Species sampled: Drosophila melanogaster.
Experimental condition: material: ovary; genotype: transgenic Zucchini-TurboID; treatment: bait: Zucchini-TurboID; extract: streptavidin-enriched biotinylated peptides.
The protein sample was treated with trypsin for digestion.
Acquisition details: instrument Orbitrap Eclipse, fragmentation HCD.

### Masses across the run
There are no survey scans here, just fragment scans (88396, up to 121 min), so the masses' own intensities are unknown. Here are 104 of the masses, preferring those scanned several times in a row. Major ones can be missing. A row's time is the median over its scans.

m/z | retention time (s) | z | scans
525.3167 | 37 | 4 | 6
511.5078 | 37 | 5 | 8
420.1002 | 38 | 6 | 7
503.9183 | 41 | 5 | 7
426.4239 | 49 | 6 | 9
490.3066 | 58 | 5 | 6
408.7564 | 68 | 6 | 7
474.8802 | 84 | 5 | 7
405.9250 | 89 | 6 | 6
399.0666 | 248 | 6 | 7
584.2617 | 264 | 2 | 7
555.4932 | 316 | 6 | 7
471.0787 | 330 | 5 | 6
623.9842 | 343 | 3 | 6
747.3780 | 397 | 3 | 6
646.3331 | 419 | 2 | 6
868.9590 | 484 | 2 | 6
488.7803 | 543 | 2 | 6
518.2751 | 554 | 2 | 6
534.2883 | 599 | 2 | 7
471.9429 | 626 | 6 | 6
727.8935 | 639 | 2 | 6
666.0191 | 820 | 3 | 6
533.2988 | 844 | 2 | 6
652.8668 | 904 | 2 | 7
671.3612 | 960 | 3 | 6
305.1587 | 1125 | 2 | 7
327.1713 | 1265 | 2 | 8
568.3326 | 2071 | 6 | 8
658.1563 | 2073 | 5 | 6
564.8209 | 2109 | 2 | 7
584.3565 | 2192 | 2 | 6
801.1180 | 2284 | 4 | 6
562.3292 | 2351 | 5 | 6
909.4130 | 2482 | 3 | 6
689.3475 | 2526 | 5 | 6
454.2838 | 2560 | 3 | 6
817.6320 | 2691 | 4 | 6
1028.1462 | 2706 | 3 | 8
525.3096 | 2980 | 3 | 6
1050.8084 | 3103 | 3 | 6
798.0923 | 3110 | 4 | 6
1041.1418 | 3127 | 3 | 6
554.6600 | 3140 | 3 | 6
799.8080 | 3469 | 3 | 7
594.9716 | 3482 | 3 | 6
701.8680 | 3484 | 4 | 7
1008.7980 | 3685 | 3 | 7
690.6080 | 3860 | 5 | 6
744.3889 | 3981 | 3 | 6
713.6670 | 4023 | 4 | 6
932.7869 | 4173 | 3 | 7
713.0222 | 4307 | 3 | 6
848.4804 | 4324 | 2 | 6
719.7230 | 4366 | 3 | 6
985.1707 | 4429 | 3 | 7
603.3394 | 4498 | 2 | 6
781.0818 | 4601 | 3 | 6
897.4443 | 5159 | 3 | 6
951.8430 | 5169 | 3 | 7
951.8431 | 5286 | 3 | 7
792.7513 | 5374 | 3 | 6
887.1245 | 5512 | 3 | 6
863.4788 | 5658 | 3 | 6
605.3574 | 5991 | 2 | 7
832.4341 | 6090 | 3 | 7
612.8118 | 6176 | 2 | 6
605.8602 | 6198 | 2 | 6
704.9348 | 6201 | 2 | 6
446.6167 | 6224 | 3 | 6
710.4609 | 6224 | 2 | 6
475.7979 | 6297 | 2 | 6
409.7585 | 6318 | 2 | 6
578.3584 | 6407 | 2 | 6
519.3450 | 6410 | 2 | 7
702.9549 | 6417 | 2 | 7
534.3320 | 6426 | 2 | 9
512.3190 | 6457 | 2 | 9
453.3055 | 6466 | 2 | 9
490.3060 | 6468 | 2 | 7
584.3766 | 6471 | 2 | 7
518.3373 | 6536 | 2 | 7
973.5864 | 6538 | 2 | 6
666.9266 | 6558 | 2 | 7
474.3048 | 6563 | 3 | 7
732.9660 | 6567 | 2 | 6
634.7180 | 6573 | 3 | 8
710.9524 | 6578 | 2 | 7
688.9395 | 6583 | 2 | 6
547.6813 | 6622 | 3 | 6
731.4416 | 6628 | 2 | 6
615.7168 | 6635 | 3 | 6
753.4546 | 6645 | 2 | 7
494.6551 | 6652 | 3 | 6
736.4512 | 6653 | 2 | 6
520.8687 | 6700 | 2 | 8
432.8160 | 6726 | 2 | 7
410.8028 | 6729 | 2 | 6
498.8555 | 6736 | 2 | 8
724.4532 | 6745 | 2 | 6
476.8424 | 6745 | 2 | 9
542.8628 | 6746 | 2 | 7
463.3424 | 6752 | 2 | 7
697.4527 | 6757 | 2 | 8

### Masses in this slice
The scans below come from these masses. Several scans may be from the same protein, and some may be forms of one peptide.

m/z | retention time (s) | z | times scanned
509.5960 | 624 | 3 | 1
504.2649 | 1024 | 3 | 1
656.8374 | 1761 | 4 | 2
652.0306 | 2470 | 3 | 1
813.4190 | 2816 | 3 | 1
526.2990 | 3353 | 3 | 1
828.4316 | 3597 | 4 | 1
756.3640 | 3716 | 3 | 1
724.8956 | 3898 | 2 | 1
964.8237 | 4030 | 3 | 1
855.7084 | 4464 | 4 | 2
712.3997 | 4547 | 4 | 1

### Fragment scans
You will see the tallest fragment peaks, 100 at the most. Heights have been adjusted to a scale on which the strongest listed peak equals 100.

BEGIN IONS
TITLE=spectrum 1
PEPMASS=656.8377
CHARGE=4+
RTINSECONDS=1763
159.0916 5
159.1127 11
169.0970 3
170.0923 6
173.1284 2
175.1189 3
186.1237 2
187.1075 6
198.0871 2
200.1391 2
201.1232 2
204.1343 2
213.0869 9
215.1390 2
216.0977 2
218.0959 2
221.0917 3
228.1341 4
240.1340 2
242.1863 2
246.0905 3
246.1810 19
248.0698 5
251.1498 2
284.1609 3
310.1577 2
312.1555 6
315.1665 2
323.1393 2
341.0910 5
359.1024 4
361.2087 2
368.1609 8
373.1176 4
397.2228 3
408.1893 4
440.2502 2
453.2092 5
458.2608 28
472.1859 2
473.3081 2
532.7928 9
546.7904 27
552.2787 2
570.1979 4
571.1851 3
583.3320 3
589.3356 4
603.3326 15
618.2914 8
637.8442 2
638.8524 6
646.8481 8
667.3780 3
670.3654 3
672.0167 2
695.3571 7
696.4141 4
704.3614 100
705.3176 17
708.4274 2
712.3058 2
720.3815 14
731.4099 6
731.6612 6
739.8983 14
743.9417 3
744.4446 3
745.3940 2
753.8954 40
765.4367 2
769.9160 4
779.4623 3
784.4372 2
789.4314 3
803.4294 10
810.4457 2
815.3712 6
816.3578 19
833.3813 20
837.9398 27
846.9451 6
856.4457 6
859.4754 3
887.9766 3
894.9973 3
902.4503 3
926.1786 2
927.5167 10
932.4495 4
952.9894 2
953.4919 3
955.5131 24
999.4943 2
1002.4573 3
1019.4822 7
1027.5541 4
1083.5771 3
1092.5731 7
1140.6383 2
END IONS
Peaks accounted for:
- 246.1810: y2 +VK
- 361.2087: y3 +D
- 458.2608: y4 +P
- 618.2914: y5 +C(cam)
- 705.3176: y6 +S
- 833.3813: y7 +Q
- 932.4495: y8 +V
- 1019.4822: y9 +S
- 583.3320: b5
- 696.4141: b6 +L
- 856.4457: b7 +C(cam)
- 955.5131: b8 +V
- 1092.5731: b9 +H
- 546.7904: b9++
- 603.3326: b10++ +L
- 646.8481: b11++ +S
- 704.3614: b12++ +D
- 753.8954: b13++ +V
- 803.4294: b14++ +V
- 846.9451: b15++ +S
- 440.2502: y4-H2O
- 815.3712: y7-H2O
- 816.3578: y7-NH3
- 408.1893: y7-H2O++
- 1002.4573: y9-NH3
- 637.8442: b11-H2O++
- 695.3571: b12-H2O++
- 837.9398: b15-H2O++
- 927.5167: a8
- 159.1127: VS-CO internal
- 169.0970: VS-H2O internal
- 173.1284: LS-CO internal
- 187.1075: VS internal
- 198.0871: QS-H2O internal
- 200.1391: NL-CO internal
- 201.1232: LS internal
- 213.0869: PD internal
- 216.0977: QS internal
- 228.1341: NL internal
- 248.0698: SC(cam) internal
- 251.1498: HL internal
- 312.1555: PDV internal
- 315.1665: SVQ internal
- 373.1176: C(cam)PD internal
- 453.2092: HLSD internal
- 472.1859: C(cam)PDV internal
Plausible peptides: {"VVRNNLC(cam)VHLSDVVSVQSC(cam)PDVK": "99%"}
Protein: Transitional endoplasmic reticulum ATPase TER94 (TER94, Q7KN62)

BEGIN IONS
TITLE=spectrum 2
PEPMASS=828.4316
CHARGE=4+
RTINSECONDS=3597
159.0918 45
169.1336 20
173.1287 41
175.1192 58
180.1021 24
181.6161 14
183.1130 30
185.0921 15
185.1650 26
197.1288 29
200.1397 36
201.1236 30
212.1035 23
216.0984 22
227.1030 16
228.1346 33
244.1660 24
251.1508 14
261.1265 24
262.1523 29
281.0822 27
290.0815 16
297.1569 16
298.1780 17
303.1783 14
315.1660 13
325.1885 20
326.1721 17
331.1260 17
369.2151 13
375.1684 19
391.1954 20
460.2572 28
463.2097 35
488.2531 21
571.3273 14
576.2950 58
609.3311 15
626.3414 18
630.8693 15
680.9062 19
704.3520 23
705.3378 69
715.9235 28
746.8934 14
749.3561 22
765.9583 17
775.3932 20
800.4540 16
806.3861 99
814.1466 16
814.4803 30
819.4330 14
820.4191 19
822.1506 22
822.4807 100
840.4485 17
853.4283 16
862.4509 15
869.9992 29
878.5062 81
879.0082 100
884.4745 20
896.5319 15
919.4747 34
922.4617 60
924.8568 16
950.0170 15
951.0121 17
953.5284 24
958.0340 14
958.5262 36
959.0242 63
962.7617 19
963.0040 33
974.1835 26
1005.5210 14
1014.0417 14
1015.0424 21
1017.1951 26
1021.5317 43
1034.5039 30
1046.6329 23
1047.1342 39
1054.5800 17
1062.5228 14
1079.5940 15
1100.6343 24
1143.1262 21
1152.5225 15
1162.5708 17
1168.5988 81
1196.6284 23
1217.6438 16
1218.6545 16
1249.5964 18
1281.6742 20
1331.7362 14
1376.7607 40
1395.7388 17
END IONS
Peaks accounted for:
- 175.1192: y1 +R
- 303.1783: y2 +Q
- 463.2097: y3 +C(cam)
- 576.2950: y4 +I
- 705.3378: y5 +E
- 806.3861: y6 +T
- 919.4747: y7 +L
- 1034.5039: y8 +D
- 1162.5708: y10 +GA
- 1249.5964: y11 +S
- 185.0921: b2 +SP
- 298.1780: b3 +L
- 369.2151: b4 +A
- 840.4485: b8
- 953.5284: b9 +L
- 1054.5800: b10 +T
- 1217.6438: b11 +Y
- 609.3311: b11++
- 958.0340: b18++
- 1196.6284: b23++
- 216.0984: SGA internal
- 331.1260: SGAD internal
- 1218.6545: b11 isotope
Plausible peptides: {"SPLAKEVDLTYIAKVTQGFSGADLTEIC(cam)QR": "99%"}
Protein: Transitional endoplasmic reticulum ATPase TER94 (TER94, Q7KN62)

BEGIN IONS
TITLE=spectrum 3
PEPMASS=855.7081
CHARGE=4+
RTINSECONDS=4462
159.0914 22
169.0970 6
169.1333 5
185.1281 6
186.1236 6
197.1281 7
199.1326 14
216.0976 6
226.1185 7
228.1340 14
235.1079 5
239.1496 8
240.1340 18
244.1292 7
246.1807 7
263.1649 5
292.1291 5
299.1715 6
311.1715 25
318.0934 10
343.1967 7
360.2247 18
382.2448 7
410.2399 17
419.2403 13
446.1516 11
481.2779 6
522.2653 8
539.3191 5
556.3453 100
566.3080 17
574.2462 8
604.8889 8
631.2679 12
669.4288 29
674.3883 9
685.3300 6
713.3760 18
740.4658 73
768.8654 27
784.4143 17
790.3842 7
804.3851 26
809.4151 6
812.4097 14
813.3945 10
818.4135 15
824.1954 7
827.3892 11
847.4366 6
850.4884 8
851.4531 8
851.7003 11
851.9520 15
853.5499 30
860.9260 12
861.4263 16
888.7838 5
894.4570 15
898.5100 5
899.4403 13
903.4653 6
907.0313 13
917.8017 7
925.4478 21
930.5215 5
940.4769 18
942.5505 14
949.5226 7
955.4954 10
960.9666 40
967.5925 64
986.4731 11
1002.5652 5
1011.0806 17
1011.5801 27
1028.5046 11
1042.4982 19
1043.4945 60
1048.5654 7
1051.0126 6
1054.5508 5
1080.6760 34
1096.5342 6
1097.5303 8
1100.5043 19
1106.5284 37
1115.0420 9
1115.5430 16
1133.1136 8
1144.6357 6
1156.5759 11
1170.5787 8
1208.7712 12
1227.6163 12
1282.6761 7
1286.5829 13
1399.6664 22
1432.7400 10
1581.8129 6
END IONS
Peaks accounted for:
- 246.1807: y2 +VK
- 360.2247: y3 +N
- 556.3453: y5 +PV
- 669.4288: y6 +L
- 740.4658: y7 +A
- 853.5499: y8 +I
- 967.5925: y9 +N
- 1080.6760: y10 +L
- 1208.7712: y11 +K
- 604.8889: y11++
- 850.4884: y15++
- 907.0313: y16++ +I
- 942.5505: y17++ +A
- 1011.0806: y18++ +H
- 674.3883: y18+++
- 930.5215: y24+++
- 949.5226: y25+++ +G
- 216.0976: b3 +GAS
- 446.1516: b5 +DD
- 574.2462: b6 +K
- 631.2679: b7 +G
- 827.3892: b9 +PV
- 940.4769: b10 +L
- 1100.5043: b11 +C(cam)
- 1286.5829: b12 +W
- 1399.6664: b13 +I
- 768.8654: b14++ +H
- 804.3851: b15++ +A
- 860.9260: b16++ +I
- 925.4478: b17++ +E
- 960.9666: b18++ +A
- 1042.4982: b19++ +Y
- 1106.5284: b20++ +Q
- 1170.5787: b21++ +K
- 818.4135: b22+++ +L
- 917.8017: b25+++ +NIA
- 1432.7400: b26++ +L
- 955.4954: b26+++
- 343.1967: y3-NH3
- 539.3191: y5-NH3
- 898.5100: y16-NH3++
- 1002.5652: y18-NH3++
- 1097.5303: b20-H2O++
- 851.4531: precursor-NH3++++
- 169.1333: PV-CO internal
- 185.1281: AI internal
- 186.1236: KG internal
- 197.1281: PV internal
- 228.1340: LN internal
- 235.1079: AY internal
- 244.1292: DK internal
- 292.1291: YQ internal
- 299.1715: NIA internal
- 311.1715: PVN internal
- 318.0934: SDD internal
- 382.2448: KGPV internal
- 410.2399: PVNV internal
- 159.0914: imm(W)
- 851.7003: precursor-NH3++++ isotope
- 851.9520: precursor-NH3++++ 2nd isotope
- 861.4263: b16++ isotope
- 1011.5801: y18++ isotope
Plausible peptides: {"GASDDKGPVLC(cam)WIHAIEAYQKLNIALPVNVK": "99%"}
Protein: Carnosine dipeptidase 2, isoform A (Cndp2, Q8MT58)

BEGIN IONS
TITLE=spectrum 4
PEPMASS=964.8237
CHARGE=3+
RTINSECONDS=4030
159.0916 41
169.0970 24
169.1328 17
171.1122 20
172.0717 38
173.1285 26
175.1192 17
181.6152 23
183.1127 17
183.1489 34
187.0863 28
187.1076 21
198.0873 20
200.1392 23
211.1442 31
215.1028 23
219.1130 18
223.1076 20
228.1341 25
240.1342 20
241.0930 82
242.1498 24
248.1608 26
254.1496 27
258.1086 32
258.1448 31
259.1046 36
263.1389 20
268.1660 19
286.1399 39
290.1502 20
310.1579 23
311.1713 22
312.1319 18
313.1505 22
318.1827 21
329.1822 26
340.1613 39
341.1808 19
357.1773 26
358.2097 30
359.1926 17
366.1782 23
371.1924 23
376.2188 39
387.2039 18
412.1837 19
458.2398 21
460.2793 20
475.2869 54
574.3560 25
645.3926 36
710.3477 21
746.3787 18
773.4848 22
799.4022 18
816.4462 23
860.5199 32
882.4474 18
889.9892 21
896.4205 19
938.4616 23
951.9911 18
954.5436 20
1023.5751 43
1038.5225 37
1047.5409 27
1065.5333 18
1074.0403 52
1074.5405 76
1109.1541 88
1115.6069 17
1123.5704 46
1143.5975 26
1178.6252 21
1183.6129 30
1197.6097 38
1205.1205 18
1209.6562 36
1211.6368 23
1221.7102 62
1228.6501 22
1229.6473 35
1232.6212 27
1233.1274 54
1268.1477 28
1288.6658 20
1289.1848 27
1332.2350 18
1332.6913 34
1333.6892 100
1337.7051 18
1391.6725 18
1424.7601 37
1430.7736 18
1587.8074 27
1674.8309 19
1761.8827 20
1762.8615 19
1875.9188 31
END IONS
Peaks accounted for:
- 248.1608: y2 +TK
- 376.2188: y3 +Q
- 475.2869: y4 +V
- 574.3560: y5 +V
- 645.3926: y6 +A
- 773.4848: y7 +K
- 860.5199: y8 +S
- 1023.5751: y9 +Y
- 1209.6562: y10 +W
- 1337.7051: y11 +Q
- 1424.7601: y12 +S
- 1587.8074: y13 +Y
- 1674.8309: y14 +S
- 1761.8827: y15 +S
- 1875.9188: y16 +N
- 938.4616: y16++
- 1038.5225: y18++ +SI
- 1074.0403: y19++ +A
- 1123.5704: y20++ +V
- 1232.6212: y22++ +AF
- 1268.1477: y23++ +A
- 172.0717: b2 +GN
- 259.1046: b3 +S
- 746.3787: b8
- 358.2097: y3-H2O
- 359.1926: y3-NH3
- 1065.5333: y19-NH3++
- 241.0930: b3-H2O
- 340.1613: b4-H2O
- 412.1837: b5-NH3
- 799.4022: b9-H2O
- 240.1342: SVA-H2O internal
- 242.1498: VAA internal
- 258.1448: SVA internal
- 290.1502: AAF internal
- 311.1713: VQT-H2O internal
- 318.1827: AFV internal
- 329.1822: VQT internal
- 159.0916: imm(W)
- 1074.5405: y19++ isotope
- 1233.1274: y22++ isotope
Plausible peptides: {"GNSVAAFVASINSSYSQWYSKAVVQTK": "99%"}
Protein: Protein argonaute-3 (AGO3, Q7PLK0)
Looks chimeric with: VDAALEYLLKC(cam)GQSLNANIDLQALEK (3+, m/z 963.84): b2 215.1028, b3 286.1399, b4 357.1773, y4 460.2793, y7 816.4462, y11 1228.6501

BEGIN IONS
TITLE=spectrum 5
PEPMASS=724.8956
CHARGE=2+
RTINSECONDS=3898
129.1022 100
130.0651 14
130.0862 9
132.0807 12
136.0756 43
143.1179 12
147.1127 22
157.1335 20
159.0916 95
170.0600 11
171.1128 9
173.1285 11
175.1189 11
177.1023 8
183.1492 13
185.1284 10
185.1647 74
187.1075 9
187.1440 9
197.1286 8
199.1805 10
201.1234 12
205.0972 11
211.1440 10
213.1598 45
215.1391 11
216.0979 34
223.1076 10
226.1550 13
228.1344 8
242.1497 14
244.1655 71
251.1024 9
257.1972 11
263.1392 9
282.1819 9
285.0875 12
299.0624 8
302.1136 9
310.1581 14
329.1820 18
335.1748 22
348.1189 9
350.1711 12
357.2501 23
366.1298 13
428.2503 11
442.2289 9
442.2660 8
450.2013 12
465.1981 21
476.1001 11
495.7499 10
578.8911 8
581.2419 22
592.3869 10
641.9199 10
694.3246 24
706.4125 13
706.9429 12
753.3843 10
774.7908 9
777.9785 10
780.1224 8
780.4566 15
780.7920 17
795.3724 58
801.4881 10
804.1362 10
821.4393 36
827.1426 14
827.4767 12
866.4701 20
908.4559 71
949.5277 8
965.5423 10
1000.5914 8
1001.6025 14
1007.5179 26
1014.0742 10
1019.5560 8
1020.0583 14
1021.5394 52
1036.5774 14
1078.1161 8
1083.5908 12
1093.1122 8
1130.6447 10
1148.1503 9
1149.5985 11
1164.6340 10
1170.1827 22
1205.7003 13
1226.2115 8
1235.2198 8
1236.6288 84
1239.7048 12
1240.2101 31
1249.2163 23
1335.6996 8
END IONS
Peaks accounted for:
- 147.1127: y1 +K
- 335.1748: y3 +GM
- 450.2013: y4 +D
- 581.2419: y5 +M
- 694.3246: y6 +L
- 795.3724: y7 +T
- 908.4559: y8 +L
- 1021.5394: y9 +L
- 1149.5985: y10 +Q
- 1236.6288: y11 +S
- 1335.6996: y12 +V
- 213.1598: b2 +IV
- 428.2503: b4 +SQ
- 129.1022: y1-H2O
- 130.0862: y1-NH3
- 282.1819: b3-H2O
- 185.1647: a2
- 329.1820: SQL internal
- 442.2660: SQLL internal
Plausible peptides: {"IVSQLLTLMDGMK": "99%"}
Protein: Transitional endoplasmic reticulum ATPase TER94 (TER94, Q7KN62)

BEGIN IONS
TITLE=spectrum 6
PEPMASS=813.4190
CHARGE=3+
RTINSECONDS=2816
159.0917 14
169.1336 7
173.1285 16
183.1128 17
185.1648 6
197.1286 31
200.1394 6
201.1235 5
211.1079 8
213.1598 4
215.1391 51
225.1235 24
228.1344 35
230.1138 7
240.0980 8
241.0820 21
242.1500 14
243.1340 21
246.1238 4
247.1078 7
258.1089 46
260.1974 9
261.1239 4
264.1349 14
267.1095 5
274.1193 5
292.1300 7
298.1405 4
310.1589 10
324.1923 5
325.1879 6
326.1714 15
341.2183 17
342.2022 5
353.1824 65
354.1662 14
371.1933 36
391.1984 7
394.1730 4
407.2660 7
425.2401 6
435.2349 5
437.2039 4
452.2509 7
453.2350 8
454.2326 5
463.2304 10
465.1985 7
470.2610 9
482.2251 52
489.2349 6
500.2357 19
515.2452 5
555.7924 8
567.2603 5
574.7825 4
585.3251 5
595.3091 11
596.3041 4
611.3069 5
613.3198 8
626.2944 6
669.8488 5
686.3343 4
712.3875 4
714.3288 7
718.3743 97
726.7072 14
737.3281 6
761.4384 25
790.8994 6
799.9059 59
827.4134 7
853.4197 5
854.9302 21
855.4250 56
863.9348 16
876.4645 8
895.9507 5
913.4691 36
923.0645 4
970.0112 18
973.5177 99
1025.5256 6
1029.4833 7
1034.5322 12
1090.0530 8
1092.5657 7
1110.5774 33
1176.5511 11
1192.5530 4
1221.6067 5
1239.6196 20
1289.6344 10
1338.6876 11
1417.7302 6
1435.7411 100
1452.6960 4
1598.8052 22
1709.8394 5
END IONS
Peaks accounted for:
- 260.1974: y2 +LK
- 407.2660: y3 +F
- 761.4384: y4 +K(bio)
- 876.4645: y5 +D
- 973.5177: y6 +P
- 1110.5774: y7 +H
- 555.7924: y7++
- 1239.6196: y8 +E
- 1338.6876: y9 +V
- 669.8488: y9++
- 1435.7411: y10 +P
- 718.3743: y10++
- 1598.8052: y11 +Y
- 799.9059: y11++
- 863.9348: y12++ +Q
- 913.4691: y13++ +V
- 970.0112: y14++ +L
- 1034.5322: y15++ +E
- 243.1340: b2 +EL
- 371.1933: b3 +Q
- 500.2357: b4 +E
- 613.3198: b5 +L
- 712.3875: b6 +V
- 1092.5657: y7-H2O
- 1221.6067: y8-H2O
- 611.3069: y8-H2O++
- 1417.7302: y10-H2O
- 790.8994: y11-H2O++
- 1709.8394: y12-NH3
- 854.9302: y12-H2O++
- 855.4250: y12-NH3++
- 1025.5256: y15-H2O++
- 1090.0530: y16-NH3++
- 225.1235: b2-H2O
- 353.1824: b3-H2O
- 354.1662: b3-NH3
- 482.2251: b4-H2O
- 595.3091: b5-H2O
- 215.1391: a2
- 585.3251: a5
- 169.1336: PV-CO internal
- 185.1648: LV-CO internal
- 197.1286: PV internal
- 200.1394: VQ-CO internal
- 213.1598: LV internal
- 228.1344: VQ internal
- 230.1138: QE-CO internal
- 240.0980: QE-H2O internal
- 242.1500: LQ internal
- 258.1089: QE internal
- 261.1239: YP internal
- 264.1349: QY-CO internal
- 267.1095: EH internal
- 292.1300: QY internal
- 324.1923: ELV-H2O internal
- 326.1714: PVE internal
- 341.2183: LVQ internal
- 342.2022: ELV internal
- 391.1984: VQY internal
- 463.2304: PVEH internal
- 470.2610: QELV internal
- 489.2349: YPVE internal
- 567.2603: PDK(bio) internal
- 714.3288: PDK(bio)F internal
- 827.4134: PDK(bio)FL internal
Plausible peptides: {"ELQELVQYPVEHPDK(bio)FLK": "90%"}
Protein: Transitional endoplasmic reticulum ATPase TER94 (TER94, Q7KN62)

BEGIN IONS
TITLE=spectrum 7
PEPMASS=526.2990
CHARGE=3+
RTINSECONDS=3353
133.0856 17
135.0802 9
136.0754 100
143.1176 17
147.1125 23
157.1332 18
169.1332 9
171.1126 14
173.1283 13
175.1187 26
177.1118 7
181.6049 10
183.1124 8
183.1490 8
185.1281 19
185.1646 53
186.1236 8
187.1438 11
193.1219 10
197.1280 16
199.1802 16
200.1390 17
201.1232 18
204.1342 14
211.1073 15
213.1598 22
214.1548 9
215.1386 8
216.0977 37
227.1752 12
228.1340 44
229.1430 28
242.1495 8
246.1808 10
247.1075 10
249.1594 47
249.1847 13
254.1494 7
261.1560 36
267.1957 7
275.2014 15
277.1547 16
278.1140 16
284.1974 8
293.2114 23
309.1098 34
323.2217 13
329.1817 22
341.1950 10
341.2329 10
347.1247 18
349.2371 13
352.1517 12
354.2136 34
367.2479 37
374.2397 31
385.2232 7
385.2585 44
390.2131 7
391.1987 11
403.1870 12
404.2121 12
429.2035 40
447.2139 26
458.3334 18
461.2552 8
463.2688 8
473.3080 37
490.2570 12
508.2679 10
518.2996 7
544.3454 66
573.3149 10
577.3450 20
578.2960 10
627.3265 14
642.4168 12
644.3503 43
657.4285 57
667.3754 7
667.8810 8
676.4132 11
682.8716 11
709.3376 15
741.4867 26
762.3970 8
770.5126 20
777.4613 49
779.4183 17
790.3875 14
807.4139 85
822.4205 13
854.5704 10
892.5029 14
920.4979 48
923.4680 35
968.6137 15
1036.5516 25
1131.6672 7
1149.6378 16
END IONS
Against scan 5, this peptide measures about 128.10 Da heavier. Shared peaks include that scan's b2 and y1. Shifted by that mass: that scan's y3 to 463.2688 (y4 here), y4 to 578.2960 (y5 here), y5 to 709.3376 (y6 here), y6 to 822.4205 (y7 here), y7 to 923.4680 (y8 here).
Peaks accounted for:
- 147.1125: y1 +K
- 463.2688: y4 +GMK
- 578.2960: y5 +D
- 709.3376: y6 +M
- 822.4205: y7 +L
- 923.4680: y8 +T
- 1036.5516: y9 +L
- 1149.6378: y10 +L
- 682.8716: y12++ +SQ
- 213.1598: b2 +IV
- 185.1646: a2
Plausible peptides: {"IVSQLLTLMDGMKK": "90%"}
Protein: Transitional endoplasmic reticulum ATPase TER94 (TER94, Q7KN62)

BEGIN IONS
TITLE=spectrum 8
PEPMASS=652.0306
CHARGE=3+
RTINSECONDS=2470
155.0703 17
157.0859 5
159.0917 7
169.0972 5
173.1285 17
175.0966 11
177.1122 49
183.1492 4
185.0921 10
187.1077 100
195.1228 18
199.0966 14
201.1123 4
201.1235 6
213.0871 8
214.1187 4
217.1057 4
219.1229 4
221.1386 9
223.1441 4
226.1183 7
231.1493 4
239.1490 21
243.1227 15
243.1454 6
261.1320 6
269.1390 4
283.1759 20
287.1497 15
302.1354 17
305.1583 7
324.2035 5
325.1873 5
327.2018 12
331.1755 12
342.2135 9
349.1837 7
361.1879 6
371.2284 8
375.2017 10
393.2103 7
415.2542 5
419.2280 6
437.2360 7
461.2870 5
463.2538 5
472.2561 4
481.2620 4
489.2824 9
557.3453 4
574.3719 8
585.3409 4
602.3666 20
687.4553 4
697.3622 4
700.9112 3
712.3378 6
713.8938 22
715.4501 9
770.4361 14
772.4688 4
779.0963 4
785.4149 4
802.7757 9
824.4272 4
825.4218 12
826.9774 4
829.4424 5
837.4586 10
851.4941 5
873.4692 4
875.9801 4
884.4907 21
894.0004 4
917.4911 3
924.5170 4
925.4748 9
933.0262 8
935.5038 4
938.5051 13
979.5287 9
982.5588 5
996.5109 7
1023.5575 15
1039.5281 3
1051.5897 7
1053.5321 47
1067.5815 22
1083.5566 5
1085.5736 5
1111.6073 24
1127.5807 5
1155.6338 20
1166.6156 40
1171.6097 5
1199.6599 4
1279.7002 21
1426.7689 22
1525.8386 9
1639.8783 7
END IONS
Peaks accounted for:
- 187.1077: y2 +PA
- 302.1354: y3 +D
- 243.1454: b2 +KN
- 342.2135: b3 +V
- 489.2824: b4 +F
- 602.3666: b5 +I
- 715.4501: b6 +I
- 772.4688: b7 +G
- 1426.7689: b13
- 713.8938: b13++
- 770.4361: b14++ +I
- 826.9774: b15++ +I
- 884.4907: b16++ +D
- 933.0262: b17++ +P
- 169.0972: y2-H2O
- 226.1183: b2-NH3
- 324.2035: b3-H2O
- 325.1873: b3-NH3
- 472.2561: b4-NH3
- 585.3409: b5-NH3
- 875.9801: b16-NH3++
- 461.2870: a4
- 574.3719: a5
- 687.4553: a6
- 361.1879: NVF internal
Plausible peptides: {"KNVFIIGATNRPDIIDPA": "99%"}
Protein: Transitional endoplasmic reticulum ATPase TER94 (TER94, Q7KN62)

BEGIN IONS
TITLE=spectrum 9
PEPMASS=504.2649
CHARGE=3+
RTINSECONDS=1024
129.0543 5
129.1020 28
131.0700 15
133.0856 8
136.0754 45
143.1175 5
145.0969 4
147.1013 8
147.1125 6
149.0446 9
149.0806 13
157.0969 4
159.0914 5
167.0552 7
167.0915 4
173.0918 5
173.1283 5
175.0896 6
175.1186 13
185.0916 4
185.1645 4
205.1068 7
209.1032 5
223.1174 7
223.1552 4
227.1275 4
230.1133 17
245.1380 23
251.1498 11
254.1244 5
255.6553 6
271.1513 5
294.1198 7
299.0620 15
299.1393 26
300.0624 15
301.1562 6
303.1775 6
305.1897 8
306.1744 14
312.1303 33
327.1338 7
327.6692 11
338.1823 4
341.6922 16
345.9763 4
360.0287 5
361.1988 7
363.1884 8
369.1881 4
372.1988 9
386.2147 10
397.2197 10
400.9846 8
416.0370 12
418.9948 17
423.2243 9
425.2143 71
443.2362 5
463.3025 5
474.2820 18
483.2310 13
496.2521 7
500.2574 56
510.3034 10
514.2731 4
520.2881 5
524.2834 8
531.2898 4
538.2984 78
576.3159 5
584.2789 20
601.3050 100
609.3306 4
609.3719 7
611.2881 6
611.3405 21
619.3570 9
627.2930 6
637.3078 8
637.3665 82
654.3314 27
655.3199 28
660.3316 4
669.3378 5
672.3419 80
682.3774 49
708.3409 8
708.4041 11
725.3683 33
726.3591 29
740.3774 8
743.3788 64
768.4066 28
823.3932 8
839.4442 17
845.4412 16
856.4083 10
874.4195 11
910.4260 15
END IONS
Peaks accounted for:
- 230.1133: y2 +PN
- 386.2147: y3 +R
- 500.2574: y4 +N
- 601.3050: y5 +T
- 301.1562: y5++
- 672.3419: y6 +A
- 743.3788: y7 +A
- 874.4195: y8 +M
- 312.1303: b3 +SSH
- 425.2143: b4 +L
- 538.2984: b5 +I
- 637.3665: b6 +V
- 768.4066: b7 +M
- 839.4442: b8 +A
- 369.1881: y3-NH3
- 483.2310: y4-NH3
- 584.2789: y5-NH3
- 654.3314: y6-H2O
- 655.3199: y6-NH3
- 327.6692: y6-H2O++
- 725.3683: y7-H2O
- 726.3591: y7-NH3
- 363.1884: y7-H2O++
- 856.4083: y8-H2O
- 294.1198: b3-H2O
- 520.2881: b5-H2O
- 619.3570: b6-H2O
- 397.2197: a4
- 510.3034: a5
- 609.3719: a6
- 145.0969: AT-CO internal
- 173.0918: AT internal
- 223.1552: HL-CO internal
- 251.1498: HL internal
- 271.1513: NR internal
- 338.1823: SHL internal
- 372.1988: TNR internal
- 443.2362: ATNR internal
- 463.3025: HLIV internal
Plausible peptides: {"SSHLIVMAATNRPN": "99%"}
Protein: Transitional endoplasmic reticulum ATPase TER94 (TER94, Q7KN62)

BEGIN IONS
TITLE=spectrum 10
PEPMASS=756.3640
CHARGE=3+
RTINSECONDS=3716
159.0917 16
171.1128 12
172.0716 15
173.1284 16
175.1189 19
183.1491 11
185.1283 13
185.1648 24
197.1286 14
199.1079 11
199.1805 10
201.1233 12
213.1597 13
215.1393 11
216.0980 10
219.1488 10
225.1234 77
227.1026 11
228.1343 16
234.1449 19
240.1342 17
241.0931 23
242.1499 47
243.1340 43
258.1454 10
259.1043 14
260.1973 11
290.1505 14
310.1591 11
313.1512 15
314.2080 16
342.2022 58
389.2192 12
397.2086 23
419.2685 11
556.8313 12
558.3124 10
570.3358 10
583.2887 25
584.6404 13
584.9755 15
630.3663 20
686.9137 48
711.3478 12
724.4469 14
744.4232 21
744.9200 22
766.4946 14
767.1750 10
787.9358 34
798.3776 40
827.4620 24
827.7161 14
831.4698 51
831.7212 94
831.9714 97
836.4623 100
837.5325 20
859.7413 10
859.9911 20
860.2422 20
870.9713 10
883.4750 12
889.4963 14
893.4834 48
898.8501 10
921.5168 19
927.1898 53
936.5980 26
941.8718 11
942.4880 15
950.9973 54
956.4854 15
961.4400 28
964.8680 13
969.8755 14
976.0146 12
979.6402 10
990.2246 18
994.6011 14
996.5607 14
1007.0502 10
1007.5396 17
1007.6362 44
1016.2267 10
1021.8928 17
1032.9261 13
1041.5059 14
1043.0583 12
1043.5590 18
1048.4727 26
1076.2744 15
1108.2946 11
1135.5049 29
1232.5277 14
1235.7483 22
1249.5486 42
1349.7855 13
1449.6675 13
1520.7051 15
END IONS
Peaks accounted for:
- 234.1449: y2 +SK
- 397.2086: y3 +Y
- 199.1079: y3++
- 583.2887: y4 +W
- 711.3478: y5 +Q
- 798.3776: y6 +S
- 961.4400: y7 +Y
- 1048.4727: y8 +S
- 1135.5049: y9 +S
- 1249.5486: y10 +N
- 1449.6675: y12 +SI
- 1520.7051: y13 +A
- 172.0716: b2 +GN
- 259.1043: b3 +S
- 1232.5277: y10-NH3
- 241.0931: b3-H2O
- 159.0917: imm(W)
Plausible peptides: {"GNSVAAFVASINSSYSQWYSK at M+1": "99%"}
Protein: Protein argonaute-3 (AGO3, Q7PLK0)

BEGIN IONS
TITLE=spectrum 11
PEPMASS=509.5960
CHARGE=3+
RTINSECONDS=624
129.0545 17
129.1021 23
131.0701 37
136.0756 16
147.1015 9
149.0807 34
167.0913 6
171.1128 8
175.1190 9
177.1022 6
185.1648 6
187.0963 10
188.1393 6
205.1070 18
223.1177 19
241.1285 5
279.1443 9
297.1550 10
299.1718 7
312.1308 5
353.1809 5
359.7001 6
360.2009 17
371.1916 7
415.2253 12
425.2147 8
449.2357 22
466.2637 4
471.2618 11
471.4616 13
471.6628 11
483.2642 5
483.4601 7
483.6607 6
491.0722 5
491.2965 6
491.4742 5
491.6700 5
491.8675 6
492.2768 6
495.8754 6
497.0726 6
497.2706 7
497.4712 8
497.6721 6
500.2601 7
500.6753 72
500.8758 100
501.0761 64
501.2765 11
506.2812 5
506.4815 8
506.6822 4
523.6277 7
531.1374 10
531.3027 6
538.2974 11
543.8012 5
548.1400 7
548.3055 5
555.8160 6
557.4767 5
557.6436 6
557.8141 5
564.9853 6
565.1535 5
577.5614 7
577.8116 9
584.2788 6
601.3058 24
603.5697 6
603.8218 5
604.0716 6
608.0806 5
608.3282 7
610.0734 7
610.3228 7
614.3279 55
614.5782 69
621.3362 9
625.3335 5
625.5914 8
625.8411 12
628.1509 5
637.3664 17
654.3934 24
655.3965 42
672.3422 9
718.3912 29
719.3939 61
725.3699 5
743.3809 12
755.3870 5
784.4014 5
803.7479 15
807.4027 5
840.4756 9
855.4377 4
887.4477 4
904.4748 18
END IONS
Against scan 9, this peptide measures about 15.99 Da heavier. The peaks in common include that scan's b3, b4, b5, b6, y4, y5, y6 and y7. Moved by the same mass: that scan's b7 to 784.4014, b8 to 855.4377.
Peaks accounted for:
- 500.2601: y4
- 601.3058: y5 +T
- 672.3422: y6 +A
- 743.3809: y7 +A
- 608.3282: y11++
- 312.1308: b3 +SSH
- 425.2147: b4 +L
- 538.2974: b5 +I
- 637.3664: b6 +V
- 784.4014: b7 +M(ox)
- 855.4377: b8 +A
- 584.2788: y5-NH3
- 725.3699: y7-H2O
Plausible peptides: {"SSHLIVM(ox)AATNRPN": "90%"}
Protein: Transitional endoplasmic reticulum ATPase TER94 (TER94, Q7KN62)

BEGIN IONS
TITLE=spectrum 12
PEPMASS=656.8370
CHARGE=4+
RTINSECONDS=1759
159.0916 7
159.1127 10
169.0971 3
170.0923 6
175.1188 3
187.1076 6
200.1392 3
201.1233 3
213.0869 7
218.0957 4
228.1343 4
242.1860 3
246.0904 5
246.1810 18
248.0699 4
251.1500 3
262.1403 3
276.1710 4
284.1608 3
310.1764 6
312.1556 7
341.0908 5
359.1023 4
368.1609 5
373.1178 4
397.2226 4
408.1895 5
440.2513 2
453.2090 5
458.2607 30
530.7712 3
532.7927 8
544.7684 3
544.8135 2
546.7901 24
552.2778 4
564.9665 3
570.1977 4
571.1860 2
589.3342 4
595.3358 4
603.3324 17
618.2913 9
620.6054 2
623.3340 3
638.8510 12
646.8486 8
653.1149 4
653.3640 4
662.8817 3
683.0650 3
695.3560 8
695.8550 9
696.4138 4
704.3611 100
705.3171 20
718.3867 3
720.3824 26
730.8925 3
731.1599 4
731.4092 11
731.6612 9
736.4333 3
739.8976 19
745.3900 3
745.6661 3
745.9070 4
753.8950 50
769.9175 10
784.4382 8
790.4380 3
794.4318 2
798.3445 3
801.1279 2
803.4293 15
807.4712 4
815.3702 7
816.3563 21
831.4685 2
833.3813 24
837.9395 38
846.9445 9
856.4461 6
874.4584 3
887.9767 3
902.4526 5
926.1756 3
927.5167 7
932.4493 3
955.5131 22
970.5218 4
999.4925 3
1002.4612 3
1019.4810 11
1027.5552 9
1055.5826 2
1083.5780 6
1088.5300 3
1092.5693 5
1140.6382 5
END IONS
Same precursor as scan 1 and at about the same time. Shared peaks include that scan's b15++, y2, y4, y5, y6, y7, y8 and y9.
Peaks accounted for:
- 246.1810: y2 +VK
- 458.2607: y4 +PD
- 618.2913: y5 +C(cam)
- 705.3171: y6 +S
- 833.3813: y7 +Q
- 932.4493: y8 +V
- 1019.4810: y9 +S
- 696.4138: b6
- 856.4461: b7 +C(cam)
- 955.5131: b8 +V
- 1092.5693: b9 +H
- 546.7901: b9++
- 603.3324: b10++ +L
- 646.8486: b11++ +S
- 704.3611: b12++ +D
- 753.8950: b13++ +V
- 803.4293: b14++ +V
- 846.9445: b15++ +S
- 564.9665: b15+++
- 440.2513: y4-H2O
- 815.3702: y7-H2O
- 816.3563: y7-NH3
- 408.1895: y7-H2O++
- 1002.4612: y9-NH3
- 695.3560: b12-H2O++
- 794.4318: b14-H2O++
- 837.9395: b15-H2O++
- 927.5167: a8
- 159.1127: VS-CO internal
- 169.0971: VS-H2O internal
- 187.1076: VS internal
- 200.1392: NL-CO internal
- 201.1233: LS internal
- 213.0869: PD internal
- 228.1343: NL internal
- 248.0699: SC(cam) internal
- 251.1500: HL internal
- 312.1556: PDV internal
- 373.1178: C(cam)PD internal
- 453.2090: HLSD internal
- 695.8550: b12-H2O++ isotope
Plausible peptides: {"VVRNNLC(cam)VHLSDVVSVQSC(cam)PDVK": "99%"}
Protein: Transitional endoplasmic reticulum ATPase TER94 (TER94, Q7KN62)

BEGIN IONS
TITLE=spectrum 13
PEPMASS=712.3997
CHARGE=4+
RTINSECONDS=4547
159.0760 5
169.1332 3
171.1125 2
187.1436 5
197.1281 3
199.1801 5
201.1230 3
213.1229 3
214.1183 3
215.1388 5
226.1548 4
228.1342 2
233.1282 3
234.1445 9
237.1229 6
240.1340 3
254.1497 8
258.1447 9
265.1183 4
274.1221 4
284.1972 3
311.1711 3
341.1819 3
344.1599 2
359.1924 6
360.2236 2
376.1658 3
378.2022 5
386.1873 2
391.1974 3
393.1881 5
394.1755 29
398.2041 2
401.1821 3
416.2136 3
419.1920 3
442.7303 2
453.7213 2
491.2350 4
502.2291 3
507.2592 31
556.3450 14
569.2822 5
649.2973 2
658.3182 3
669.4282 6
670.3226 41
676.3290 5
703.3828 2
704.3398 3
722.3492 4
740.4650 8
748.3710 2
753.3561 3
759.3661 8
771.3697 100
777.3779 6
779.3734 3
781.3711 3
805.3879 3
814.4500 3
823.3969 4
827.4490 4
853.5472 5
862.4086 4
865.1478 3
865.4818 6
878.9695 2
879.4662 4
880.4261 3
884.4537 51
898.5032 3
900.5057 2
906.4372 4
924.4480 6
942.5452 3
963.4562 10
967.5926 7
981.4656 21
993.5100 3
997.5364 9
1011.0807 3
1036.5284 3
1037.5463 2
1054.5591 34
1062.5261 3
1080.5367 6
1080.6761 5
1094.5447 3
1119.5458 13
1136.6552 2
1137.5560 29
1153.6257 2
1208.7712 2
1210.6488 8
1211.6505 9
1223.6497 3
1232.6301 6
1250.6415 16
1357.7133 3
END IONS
Compared with scan 3, this peptide measures about 573.23 Da lighter. Shared peaks include scan 3's y6, y7, y8, y9, y10, y11, y17++ and y18++. Moved by the same mass: scan 3's b9 to 254.1497 (b3 here).
Peaks accounted for:
- 360.2236: y3 +NVK
- 556.3450: y5 +PV
- 669.4282: y6 +L
- 740.4650: y7 +A
- 853.5472: y8 +I
- 967.5926: y9 +N
- 1080.6761: y10 +L
- 1208.7712: y11 +K
- 942.5452: y17++
- 1011.0807: y18++ +H
- 827.4490: y21+++ +C(cam)WI
- 865.1478: y22+++ +L
- 254.1497: b3 +GPV
- 226.1548: a3
- 865.4818: y22+++ isotope
Plausible peptides: {"GPVLC(cam)WIHAIEAYQKLNIALPVNVK": "90%"}
Protein: Carnosine dipeptidase 2, isoform A (Cndp2, Q8MT58)

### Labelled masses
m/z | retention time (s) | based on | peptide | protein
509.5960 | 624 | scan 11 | SSHLIVM(ox)AATNRPN | TER94
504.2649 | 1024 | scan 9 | SSHLIVMAATNRPN | TER94
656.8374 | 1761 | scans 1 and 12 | VVRNNLC(cam)VHLSDVVSVQSC(cam)PDVK | TER94
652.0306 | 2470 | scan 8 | KNVFIIGATNRPDIIDPA | TER94
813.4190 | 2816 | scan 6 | ELQELVQYPVEHPDK(bio)FLK | TER94
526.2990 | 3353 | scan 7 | IVSQLLTLMDGMKK | TER94
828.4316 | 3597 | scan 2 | SPLAKEVDLTYIAKVTQGFSGADLTEIC(cam)QR | TER94
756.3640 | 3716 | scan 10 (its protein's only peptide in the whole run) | GNSVAAFVASINSSYSQWYSK at M+1 | AGO3 (rests on one peptide)
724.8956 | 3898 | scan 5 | IVSQLLTLMDGMK | TER94
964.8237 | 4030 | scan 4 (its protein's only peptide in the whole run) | GNSVAAFVASINSSYSQWYSKAVVQTK | AGO3 (rests on one peptide)
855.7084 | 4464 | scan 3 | GASDDKGPVLC(cam)WIHAIEAYQKLNIALPVNVK | Cndp2
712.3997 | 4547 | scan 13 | GPVLC(cam)WIHAIEAYQKLNIALPVNVK | Cndp2

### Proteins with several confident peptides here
- Scans 1, 2, 5, 6, 7, 8, 9, 11 and 12: 7 peptides of Transitional endoplasmic reticulum ATPase TER94 (TER94, Q7KN62). These scans cover residues 84-106, 321-348, 485-502, 612-629 and 661-690 of its 801 residues.
- Scans 3 and 13: 2 peptides of Carnosine dipeptidase 2, isoform A (Cndp2, Q8MT58). These scans cover residues 133-163 of its 478 residues.
- Scans 4 and 10: 2 peptides of Protein argonaute-3 (AGO3, Q7PLK0). These scans cover residues 652-678 of its 867 residues.